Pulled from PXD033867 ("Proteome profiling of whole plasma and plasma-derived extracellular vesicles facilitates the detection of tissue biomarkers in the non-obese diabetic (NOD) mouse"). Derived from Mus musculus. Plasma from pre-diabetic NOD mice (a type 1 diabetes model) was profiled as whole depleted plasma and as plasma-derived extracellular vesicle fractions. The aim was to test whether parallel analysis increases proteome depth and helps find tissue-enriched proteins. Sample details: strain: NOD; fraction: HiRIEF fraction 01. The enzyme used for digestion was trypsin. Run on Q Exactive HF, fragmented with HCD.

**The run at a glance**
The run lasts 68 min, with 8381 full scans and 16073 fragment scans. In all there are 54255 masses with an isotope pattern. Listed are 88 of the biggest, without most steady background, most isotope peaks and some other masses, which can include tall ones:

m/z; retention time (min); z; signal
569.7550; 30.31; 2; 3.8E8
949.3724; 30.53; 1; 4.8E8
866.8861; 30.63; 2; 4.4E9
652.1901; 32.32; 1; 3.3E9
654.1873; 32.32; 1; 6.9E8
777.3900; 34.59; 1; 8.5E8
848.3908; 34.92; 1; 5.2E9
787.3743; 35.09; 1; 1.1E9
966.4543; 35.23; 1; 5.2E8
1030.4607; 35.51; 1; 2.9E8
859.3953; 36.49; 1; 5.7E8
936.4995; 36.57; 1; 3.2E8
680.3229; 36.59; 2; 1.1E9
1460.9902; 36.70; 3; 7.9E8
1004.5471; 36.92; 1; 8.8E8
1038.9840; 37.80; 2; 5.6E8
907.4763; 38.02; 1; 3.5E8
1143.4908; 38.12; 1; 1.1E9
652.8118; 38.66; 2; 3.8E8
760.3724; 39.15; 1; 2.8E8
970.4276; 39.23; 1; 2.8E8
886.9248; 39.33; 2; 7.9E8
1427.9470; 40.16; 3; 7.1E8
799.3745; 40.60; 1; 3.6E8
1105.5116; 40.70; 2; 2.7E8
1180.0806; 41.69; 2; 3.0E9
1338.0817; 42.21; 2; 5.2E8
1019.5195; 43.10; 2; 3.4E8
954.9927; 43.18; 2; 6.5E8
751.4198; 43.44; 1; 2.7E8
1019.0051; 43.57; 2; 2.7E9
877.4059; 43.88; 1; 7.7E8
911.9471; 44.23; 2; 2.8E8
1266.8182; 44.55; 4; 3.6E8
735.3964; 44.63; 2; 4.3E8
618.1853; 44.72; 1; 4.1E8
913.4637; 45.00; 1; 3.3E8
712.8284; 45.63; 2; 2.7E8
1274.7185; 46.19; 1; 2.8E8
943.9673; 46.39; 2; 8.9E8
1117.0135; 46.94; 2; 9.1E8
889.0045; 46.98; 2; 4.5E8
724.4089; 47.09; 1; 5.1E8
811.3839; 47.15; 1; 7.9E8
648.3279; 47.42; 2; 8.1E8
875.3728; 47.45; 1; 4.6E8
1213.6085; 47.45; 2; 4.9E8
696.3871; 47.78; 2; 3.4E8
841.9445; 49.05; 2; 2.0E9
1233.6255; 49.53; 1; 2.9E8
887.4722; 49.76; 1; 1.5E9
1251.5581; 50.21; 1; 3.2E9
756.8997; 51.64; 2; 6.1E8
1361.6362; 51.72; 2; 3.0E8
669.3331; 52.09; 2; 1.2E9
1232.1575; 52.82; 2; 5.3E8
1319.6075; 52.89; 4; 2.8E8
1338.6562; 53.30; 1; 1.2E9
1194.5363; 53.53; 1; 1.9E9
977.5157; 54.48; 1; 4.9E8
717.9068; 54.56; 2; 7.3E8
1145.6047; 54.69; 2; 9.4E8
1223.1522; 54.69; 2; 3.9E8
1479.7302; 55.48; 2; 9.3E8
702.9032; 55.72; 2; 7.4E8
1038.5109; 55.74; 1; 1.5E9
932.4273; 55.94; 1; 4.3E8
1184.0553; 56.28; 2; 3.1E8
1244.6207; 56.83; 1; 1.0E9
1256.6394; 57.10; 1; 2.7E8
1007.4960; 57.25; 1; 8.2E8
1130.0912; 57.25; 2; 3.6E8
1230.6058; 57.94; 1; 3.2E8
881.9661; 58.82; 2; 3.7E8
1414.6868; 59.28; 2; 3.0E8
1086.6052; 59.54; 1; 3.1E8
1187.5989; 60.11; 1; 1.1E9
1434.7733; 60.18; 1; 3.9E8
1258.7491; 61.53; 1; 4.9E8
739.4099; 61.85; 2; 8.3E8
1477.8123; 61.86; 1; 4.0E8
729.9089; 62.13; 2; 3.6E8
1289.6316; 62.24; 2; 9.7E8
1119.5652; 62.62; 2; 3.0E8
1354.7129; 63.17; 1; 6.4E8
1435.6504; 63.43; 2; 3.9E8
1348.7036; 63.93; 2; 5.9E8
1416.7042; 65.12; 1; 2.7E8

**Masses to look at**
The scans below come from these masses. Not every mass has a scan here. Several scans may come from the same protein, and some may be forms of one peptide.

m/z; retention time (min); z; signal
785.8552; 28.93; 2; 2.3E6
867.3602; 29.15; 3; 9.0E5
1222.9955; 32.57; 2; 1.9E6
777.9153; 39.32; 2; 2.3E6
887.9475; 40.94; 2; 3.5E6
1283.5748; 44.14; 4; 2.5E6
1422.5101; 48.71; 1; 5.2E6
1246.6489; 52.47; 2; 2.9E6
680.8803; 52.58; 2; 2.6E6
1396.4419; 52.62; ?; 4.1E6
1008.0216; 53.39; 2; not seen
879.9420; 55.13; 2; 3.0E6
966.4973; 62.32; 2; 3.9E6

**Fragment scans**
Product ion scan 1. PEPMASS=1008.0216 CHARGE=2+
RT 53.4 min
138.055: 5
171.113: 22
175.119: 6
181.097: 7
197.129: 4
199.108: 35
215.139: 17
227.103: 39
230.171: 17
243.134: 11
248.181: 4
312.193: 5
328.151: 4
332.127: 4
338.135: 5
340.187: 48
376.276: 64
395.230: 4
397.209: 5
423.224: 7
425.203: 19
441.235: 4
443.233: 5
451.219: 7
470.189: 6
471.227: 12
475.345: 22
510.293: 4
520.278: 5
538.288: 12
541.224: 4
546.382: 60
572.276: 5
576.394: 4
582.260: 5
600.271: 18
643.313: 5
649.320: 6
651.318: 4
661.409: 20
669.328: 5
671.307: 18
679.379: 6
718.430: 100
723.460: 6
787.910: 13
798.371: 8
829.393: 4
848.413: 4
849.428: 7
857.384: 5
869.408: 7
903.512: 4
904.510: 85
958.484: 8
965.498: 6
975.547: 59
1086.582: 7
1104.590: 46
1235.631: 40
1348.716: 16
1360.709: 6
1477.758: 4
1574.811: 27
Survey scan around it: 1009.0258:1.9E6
Putative peptide: ELPTPELMEAWGDAVK[TMT6plex] [99%]
Protein: Complement component C8 beta chain (C8b, Q8BH35)
Ions assigned:
376.276	y1
475.345	y2
546.382	y3
661.409	y4
718.430	y5
904.510	y6
975.547	y7
1104.590	y8
1235.631	y9
1348.716	y10
1477.758	y11
1574.811	y12
787.910	y12 2+
243.134	b2
340.187	b3
441.235	b4
538.288	b5
1086.582	y8-H2O
423.224	b4-H2O
520.278	b5-H2O
649.320	b6-H2O
215.139	a2
312.193	a3
510.293	a5
171.113	int AV
181.097	int PT-H2O
199.108	int PT
227.103	int PE
328.151	int TPE
332.127	int MEA
425.203	int PTPE
471.227	int PELM
600.271	int PELME
669.328	int PTPELM
671.307	int PELMEA
230.171	whole tag

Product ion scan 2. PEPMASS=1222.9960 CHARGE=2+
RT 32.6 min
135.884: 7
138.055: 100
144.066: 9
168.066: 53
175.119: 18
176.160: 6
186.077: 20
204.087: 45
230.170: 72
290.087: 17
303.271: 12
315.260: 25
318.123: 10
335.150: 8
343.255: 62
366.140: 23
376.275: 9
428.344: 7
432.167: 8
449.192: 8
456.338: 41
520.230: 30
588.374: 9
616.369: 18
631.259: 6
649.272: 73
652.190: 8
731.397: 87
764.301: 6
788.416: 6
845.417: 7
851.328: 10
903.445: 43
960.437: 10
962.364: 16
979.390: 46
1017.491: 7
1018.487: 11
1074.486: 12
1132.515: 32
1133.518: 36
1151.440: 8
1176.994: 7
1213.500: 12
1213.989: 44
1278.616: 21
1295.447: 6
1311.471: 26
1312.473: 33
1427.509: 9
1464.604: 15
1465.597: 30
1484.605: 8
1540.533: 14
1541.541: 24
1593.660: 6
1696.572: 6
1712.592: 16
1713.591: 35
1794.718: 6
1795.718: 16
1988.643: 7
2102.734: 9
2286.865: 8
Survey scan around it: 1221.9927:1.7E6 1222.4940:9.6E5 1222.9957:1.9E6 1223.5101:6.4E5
Putative peptide: [TMT6plex]-LLC[Carbamidomethyl]N[Deamidated]GDNDC[Carbamidomethyl]GDQSDEANC[Carbamidomethyl]R via the M+2 peak [90%]
Protein: Complement component C8 beta chain (C8b, Q8BH35)
Ions assigned:
175.119	y1
335.150	y2
449.192	y3
520.230	y4
649.272	y5
764.301	y6
851.328	y7
979.390	y8
1151.440	y10
1311.471	y11
1540.533	y13
1712.592	y15
343.255	b1
456.338	b2
616.369	b3
731.397	b4
788.416	b5
903.445	b6
1017.491	b7
1132.515	b8
1464.604	b11
1794.718	b14
318.123	y2-NH3
432.167	y3-NH3
631.259	y5-H2O
962.364	y8-NH3
315.260	a1
428.344	a2
588.374	a3
230.170	whole tag
1018.487	b7 M+1
1133.518	b8 M+1
1312.473	y11 M+1
1465.597	b11 M+1
1541.541	y13 M+1
1713.591	y15 M+1
1795.718	b14 M+1

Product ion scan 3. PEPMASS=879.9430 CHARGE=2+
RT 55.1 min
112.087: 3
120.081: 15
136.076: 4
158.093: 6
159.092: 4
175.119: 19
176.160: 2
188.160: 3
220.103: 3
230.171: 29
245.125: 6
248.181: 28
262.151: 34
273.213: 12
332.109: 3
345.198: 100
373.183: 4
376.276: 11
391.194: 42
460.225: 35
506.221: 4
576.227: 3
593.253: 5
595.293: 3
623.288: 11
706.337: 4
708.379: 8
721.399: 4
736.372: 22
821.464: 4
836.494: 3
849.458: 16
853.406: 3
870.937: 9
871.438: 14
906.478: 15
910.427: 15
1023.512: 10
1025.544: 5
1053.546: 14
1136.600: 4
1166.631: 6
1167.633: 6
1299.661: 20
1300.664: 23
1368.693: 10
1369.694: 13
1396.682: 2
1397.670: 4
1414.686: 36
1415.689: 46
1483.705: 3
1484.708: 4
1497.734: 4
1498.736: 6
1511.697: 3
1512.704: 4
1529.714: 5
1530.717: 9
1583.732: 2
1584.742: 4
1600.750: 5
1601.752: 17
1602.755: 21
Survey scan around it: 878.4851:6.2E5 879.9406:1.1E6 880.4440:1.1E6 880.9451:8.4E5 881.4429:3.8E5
Putative peptide: [TMT6plex]-N[Deamidated]DYLLGFLSDESR [99%]
Protein: Secreted phosphoprotein 24 (Spp2, Q8K1I3)
Ions assigned:
175.119	y1
262.151	y2
391.194	y3
506.221	y4
593.253	y5
706.337	y6
853.406	y7
910.427	y8
1023.512	y9
1136.600	y10
1299.661	y11
1414.686	y12
345.198	b1
460.225	b2
623.288	b3
736.372	b4
849.458	b5
906.478	b6
1053.546	b7
1166.631	b8
1368.693	b10
1497.734	b11
158.093	y1-NH3
245.125	y2-NH3
373.183	y3-H2O
576.227	y5-NH3
1396.682	y12-H2O
1397.670	y12-NH3
595.293	a3
708.379	a4
821.464	a5
870.937	parent-H2O 2+
332.109	int SDE
112.087	imm(R-NH3)
120.081	imm(F)
136.076	imm(Y)
230.171	whole tag
871.438	parent-H2O 2+ M+1
1167.633	b8 M+1
1300.664	y11 M+1
1369.694	b10 M+1
1415.689	y12 M+1
1498.736	b11 M+1

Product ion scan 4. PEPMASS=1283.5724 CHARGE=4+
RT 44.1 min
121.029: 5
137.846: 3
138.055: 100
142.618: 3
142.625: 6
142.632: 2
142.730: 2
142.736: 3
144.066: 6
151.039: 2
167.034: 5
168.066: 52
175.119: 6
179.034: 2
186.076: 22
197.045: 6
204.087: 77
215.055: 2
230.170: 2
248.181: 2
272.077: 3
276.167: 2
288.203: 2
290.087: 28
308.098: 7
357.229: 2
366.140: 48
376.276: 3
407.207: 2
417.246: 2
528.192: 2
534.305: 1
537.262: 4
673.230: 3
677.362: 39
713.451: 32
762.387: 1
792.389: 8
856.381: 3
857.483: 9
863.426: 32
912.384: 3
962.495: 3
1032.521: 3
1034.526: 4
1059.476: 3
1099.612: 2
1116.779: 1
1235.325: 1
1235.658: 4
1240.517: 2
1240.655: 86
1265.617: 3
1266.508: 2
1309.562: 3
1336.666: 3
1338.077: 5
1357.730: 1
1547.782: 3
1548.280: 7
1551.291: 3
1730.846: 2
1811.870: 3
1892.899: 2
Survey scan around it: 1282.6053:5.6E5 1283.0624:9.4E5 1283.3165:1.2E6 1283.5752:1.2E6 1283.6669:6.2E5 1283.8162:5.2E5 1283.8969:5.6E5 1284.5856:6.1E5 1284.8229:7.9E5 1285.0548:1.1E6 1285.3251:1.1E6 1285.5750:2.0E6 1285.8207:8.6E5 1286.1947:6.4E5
Putative peptide: unidentified

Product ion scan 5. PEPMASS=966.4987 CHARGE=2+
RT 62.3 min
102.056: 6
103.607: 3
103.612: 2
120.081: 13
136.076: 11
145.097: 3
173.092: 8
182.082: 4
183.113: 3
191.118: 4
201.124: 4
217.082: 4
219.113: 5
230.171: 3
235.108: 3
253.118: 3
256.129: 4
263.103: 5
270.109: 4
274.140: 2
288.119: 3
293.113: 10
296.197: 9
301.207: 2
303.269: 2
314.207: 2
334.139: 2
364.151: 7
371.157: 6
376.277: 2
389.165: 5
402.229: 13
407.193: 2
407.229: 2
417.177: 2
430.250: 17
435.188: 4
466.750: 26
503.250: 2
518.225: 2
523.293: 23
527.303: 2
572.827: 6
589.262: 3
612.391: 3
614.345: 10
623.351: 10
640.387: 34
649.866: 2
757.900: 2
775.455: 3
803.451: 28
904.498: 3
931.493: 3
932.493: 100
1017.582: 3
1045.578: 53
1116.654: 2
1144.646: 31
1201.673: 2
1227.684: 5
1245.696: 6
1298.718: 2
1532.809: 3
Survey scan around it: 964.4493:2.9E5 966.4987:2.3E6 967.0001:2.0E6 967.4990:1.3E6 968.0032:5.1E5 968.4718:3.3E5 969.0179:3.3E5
Putative peptide: [TMT6plex]-AEPLYELVTATDFAY [99%]
Protein: Complement component C8 beta chain (C8b, Q8BH35)
Ions assigned:
182.082	y1
253.118	y2
301.207	b1
430.250	b2
527.303	b3
640.387	b4
803.451	b5
932.493	b6
1045.578	b7
1144.646	b8
1245.696	b9
1532.809	b12
235.108	y2-H2O
1227.684	b9-H2O
1298.718	b10-H2O
612.391	a4
775.455	a5
904.498	a6
1017.582	a7
1116.654	a8
145.097	int TA-CO
173.092	int TA
183.113	int VT-H2O
191.118	int FA-CO
201.124	int VT
217.082	int TD
219.113	int FA
256.129	int TAT-H2O
263.103	int DF
270.109	int ATD-H2O
274.140	int TAT
288.119	int ATD
293.113	int YE
296.197	int LVT-H2O
314.207	int LVT
334.139	int DFA
364.151	int TDF
389.165	int TATD
435.188	int ATDF
503.250	int EPLY
102.056	imm(E)
120.081	imm(F)
136.076	imm(Y)
230.171	whole tag

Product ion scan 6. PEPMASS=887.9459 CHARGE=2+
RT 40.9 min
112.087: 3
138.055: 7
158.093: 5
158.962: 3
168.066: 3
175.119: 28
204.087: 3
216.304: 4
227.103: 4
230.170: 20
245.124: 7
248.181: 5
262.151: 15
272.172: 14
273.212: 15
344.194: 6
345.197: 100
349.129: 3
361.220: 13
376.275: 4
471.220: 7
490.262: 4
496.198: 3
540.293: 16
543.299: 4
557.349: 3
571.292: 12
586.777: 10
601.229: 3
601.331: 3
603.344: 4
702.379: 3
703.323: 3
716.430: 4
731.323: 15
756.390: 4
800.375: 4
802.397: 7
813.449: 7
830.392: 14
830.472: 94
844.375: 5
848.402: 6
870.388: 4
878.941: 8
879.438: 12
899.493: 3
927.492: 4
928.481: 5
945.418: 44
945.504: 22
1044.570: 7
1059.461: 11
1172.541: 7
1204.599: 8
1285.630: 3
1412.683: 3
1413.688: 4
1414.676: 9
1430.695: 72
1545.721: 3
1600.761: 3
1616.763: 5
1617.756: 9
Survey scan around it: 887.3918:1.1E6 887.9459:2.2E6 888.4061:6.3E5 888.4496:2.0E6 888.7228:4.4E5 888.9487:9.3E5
Putative peptide: [TMT6plex]-DPEC[Carbamidomethyl]VN[Deamidated]NLLEVSR [99%]
Protein: Lysosomal protective protein (Ctsa, P16675)
Ions assigned:
175.119	y1
262.151	y2
361.220	y3
490.262	y4
603.344	y5
716.430	y6
830.472	y7
945.504	y8
1044.570	y9
1204.599	y10
1430.695	y12
345.197	b1
571.292	b3
731.323	b4
830.392	b5
945.418	b6
1059.461	b7
1172.541	b8
1285.630	b9
1414.676	b10
1600.761	b12
158.093	y1-NH3
245.124	y2-NH3
344.194	y3-NH3
813.449	y7-NH3
927.492	y8-H2O
928.481	y8-NH3
1412.683	y12-H2O
543.299	a3
802.397	a5
878.941	parent-H2O 2+
879.438	parent-NH3 2+
227.103	int PE
601.229	int PEC[Carbamidomethyl]VN[Deamidated]
112.087	imm(R-NH3)
230.170	whole tag
1413.688	y12-H2O M+1

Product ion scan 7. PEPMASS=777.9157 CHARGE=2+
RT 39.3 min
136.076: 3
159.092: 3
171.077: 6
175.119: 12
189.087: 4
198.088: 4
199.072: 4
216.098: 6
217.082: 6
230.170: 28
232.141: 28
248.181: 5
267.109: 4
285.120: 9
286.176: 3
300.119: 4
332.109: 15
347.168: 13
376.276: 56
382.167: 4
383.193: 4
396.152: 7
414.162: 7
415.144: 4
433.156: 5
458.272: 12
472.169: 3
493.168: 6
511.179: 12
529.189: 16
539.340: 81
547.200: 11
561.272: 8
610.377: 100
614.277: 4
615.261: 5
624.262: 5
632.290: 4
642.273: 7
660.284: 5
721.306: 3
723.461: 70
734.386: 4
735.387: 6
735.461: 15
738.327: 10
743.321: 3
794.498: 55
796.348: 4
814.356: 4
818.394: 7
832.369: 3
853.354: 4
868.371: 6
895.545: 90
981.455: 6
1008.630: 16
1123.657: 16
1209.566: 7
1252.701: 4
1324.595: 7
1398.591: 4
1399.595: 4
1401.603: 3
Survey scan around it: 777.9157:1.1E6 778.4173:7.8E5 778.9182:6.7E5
Putative peptide: GGTSEDITALAYK[TMT6plex] [99%]
Protein: Complement component C8 beta chain (C8b, Q8BH35)
Ions assigned:
376.276	y1
539.340	y2
610.377	y3
723.461	y4
794.498	y5
895.545	y6
1008.630	y7
1123.657	y8
1252.701	y9
216.098	b3
547.200	b6
660.284	b7
832.369	b9
198.088	b3-H2O
285.120	b4-H2O
414.162	b5-H2O
529.189	b6-H2O
642.273	b7-H2O
743.321	b8-H2O
814.356	b9-H2O
632.290	a7
171.077	int TS-H2O
189.087	int TS
199.072	int SE-H2O
217.082	int SE
286.176	int ITA
332.109	int SED
433.156	int TSED
136.076	imm(Y)
230.170	whole tag

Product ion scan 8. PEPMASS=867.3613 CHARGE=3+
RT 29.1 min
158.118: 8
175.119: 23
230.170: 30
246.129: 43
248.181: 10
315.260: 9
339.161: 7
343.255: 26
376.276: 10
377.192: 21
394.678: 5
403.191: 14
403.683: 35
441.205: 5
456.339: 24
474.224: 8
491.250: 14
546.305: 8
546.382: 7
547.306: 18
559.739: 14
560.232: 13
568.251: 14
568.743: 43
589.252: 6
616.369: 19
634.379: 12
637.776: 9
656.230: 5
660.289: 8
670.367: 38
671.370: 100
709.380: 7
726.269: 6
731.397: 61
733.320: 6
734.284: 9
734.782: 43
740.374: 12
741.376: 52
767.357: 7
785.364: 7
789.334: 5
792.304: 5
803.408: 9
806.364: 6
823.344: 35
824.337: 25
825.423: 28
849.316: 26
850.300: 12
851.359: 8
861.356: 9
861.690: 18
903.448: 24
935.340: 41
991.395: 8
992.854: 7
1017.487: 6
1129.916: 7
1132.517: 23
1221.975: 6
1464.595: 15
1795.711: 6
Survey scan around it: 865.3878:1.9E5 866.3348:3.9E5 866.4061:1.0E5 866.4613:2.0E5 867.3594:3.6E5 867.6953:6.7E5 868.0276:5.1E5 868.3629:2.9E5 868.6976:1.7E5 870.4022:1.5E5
Putative peptide: [TMT6plex]-LLC[Carbamidomethyl]N[Deamidated]GDNDC[Carbamidomethyl]GDQSDEAN[Deamidated]C[Carbamidomethyl]RR [99%]
Protein: Complement component C8 beta chain (C8b, Q8BH35)
Ions assigned:
175.119	y1
491.250	y3
246.129	y3 2+
339.161	y5 2+
806.364	y6
403.683	y6 2+
568.743	y9 2+
734.782	y12 2+
849.316	y14 2+
935.340	y16 2+
992.854	y17 2+
343.255	b1
456.339	b2
616.369	b3
731.397	b4
903.448	b6
1017.487	b7
1132.517	b8
1464.595	b11
474.224	y3-NH3
589.252	y4-NH3
660.289	y5-NH3
789.334	y6-NH3
394.678	y6-H2O 2+
991.395	y8-NH3
559.739	y9-H2O 2+
560.232	y9-NH3 2+
726.269	y12-NH3 2+
315.260	a1
861.356	parent-H2O 3+
861.690	parent-NH3 3+
230.170	whole tag

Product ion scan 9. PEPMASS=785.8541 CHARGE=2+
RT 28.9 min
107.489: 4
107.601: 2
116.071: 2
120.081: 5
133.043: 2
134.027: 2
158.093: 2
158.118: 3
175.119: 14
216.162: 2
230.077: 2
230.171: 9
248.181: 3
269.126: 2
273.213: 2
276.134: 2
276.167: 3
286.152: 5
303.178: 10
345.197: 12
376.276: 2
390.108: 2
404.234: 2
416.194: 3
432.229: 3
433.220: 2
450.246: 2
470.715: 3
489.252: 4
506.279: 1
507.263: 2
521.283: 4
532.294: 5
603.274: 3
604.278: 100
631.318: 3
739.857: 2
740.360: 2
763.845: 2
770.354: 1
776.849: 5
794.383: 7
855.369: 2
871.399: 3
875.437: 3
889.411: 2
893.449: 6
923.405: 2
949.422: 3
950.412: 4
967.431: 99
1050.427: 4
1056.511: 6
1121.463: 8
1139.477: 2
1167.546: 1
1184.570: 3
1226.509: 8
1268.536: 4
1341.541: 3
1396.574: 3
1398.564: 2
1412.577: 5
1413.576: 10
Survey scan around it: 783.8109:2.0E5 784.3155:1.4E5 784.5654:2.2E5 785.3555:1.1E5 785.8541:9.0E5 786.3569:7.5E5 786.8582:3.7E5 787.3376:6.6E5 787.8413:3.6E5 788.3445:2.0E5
Putative peptide: no reliable match

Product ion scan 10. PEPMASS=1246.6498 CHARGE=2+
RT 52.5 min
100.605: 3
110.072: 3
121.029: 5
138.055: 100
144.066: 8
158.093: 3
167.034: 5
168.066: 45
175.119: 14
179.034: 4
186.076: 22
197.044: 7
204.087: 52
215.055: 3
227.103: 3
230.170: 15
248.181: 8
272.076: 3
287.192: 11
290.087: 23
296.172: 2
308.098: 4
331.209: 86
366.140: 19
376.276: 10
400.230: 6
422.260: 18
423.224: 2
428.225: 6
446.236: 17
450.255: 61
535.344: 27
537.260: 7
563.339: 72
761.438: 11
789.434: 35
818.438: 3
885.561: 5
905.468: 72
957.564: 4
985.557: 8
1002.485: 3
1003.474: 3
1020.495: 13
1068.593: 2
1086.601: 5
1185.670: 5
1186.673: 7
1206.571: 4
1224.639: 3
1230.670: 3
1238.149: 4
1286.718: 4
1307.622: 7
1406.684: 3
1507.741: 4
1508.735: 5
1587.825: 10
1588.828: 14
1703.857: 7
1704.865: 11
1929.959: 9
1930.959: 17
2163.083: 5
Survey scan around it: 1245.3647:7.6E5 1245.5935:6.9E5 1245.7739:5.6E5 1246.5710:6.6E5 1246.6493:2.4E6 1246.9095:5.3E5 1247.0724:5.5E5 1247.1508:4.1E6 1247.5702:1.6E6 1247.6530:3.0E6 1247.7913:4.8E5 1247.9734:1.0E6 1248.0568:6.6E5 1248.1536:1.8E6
Putative peptide: [TMT6plex]-GYLPEPVTVTWN[Deamidated]SGTLTN[Deamidated]GVR [99%]
Ions assigned:
175.119	y1
331.209	y3
446.236	y4
818.438	y8
905.468	y9
1020.495	y10
1206.571	y11
1307.622	y12
1406.684	y13
1507.741	y14
1703.857	y16
1929.959	y18
287.192	b1
450.255	b2
563.339	b3
789.434	b5
985.557	b7
1086.601	b8
1185.670	b9
1286.718	b10
1587.825	b12
158.093	y1-NH3
428.225	y4-H2O
1002.485	y10-H2O
1003.474	y10-NH3
1068.593	b8-H2O
422.260	a2
535.344	a3
761.438	a5
957.564	a7
227.103	int PE
423.224	int PEPV
230.170	whole tag
1186.673	b9 M+1
1508.735	y14 M+1
1588.828	b12 M+1
1704.865	y16 M+1
1930.959	y18 M+1

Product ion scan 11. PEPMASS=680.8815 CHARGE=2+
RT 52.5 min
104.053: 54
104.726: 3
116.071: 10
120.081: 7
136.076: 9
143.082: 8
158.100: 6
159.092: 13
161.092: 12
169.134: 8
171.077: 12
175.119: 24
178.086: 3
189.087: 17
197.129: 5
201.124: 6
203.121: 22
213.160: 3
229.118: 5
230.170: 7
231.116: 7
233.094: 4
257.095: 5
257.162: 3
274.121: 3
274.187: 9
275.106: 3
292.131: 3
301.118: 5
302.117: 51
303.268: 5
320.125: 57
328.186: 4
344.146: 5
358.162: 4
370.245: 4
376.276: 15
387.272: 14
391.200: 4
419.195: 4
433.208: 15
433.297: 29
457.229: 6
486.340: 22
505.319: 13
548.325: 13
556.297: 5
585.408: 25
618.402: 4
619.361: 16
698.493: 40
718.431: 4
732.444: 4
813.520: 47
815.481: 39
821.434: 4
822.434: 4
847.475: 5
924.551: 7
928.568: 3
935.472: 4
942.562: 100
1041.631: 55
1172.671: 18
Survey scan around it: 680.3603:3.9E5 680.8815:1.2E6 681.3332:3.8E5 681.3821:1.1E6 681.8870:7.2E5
Putative peptide: STMVEDLVVLVR [99%]
Protein: Complement component C8 beta chain (C8b, Q8BH35)
Ions assigned:
175.119	y1
274.187	y2
387.272	y3
486.340	y4
585.408	y5
698.493	y6
813.520	y7
942.562	y8
1041.631	y9
1172.671	y10
189.087	b2
320.125	b3
419.195	b4
257.162	y2-NH3
370.245	y3-NH3
924.551	y8-H2O
171.077	b2-H2O
302.117	b3-H2O
161.092	a2
292.131	a3
391.200	a4
201.124	int VE-CO
203.121	int MV-CO
213.160	int LV
229.118	int VE
231.116	int MV
233.094	int TM
328.186	int DLV
344.146	int VED
358.162	int EDL
457.229	int VEDL
104.053	imm(M)

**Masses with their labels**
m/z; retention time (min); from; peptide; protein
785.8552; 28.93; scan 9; not assigned; -
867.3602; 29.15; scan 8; [TMT6plex]-LLC[Carbamidomethyl]N[Deamidated]GDNDC[Carbamidomethyl]GDQSDEAN[Deamidated]C[Carbamidomethyl]RR; C8b
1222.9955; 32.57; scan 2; [TMT6plex]-LLC[Carbamidomethyl]N[Deamidated]GDNDC[Carbamidomethyl]GDQSDEANC[Carbamidomethyl]R via the M+2 peak; C8b
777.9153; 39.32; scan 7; GGTSEDITALAYK[TMT6plex]; C8b
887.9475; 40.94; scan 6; [TMT6plex]-DPEC[Carbamidomethyl]VN[Deamidated]NLLEVSR; Ctsa
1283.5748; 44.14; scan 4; not assigned; -
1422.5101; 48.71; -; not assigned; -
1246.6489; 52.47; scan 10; [TMT6plex]-GYLPEPVTVTWN[Deamidated]SGTLTN[Deamidated]GVR; -
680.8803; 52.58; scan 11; STMVEDLVVLVR; C8b
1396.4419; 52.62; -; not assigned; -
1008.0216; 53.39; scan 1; ELPTPELMEAWGDAVK[TMT6plex]; C8b
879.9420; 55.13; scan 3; [TMT6plex]-N[Deamidated]DYLLGFLSDESR; Spp2
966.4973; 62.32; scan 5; [TMT6plex]-AEPLYELVTATDFAY; C8b

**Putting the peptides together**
- Scans 1, 2, 5, 7, 8 and 11: 6 peptides of Complement component C8 beta chain (C8b, Q8BH35). These scans cover residues 137-156, 416-456 and 466-480 of its 589 residues.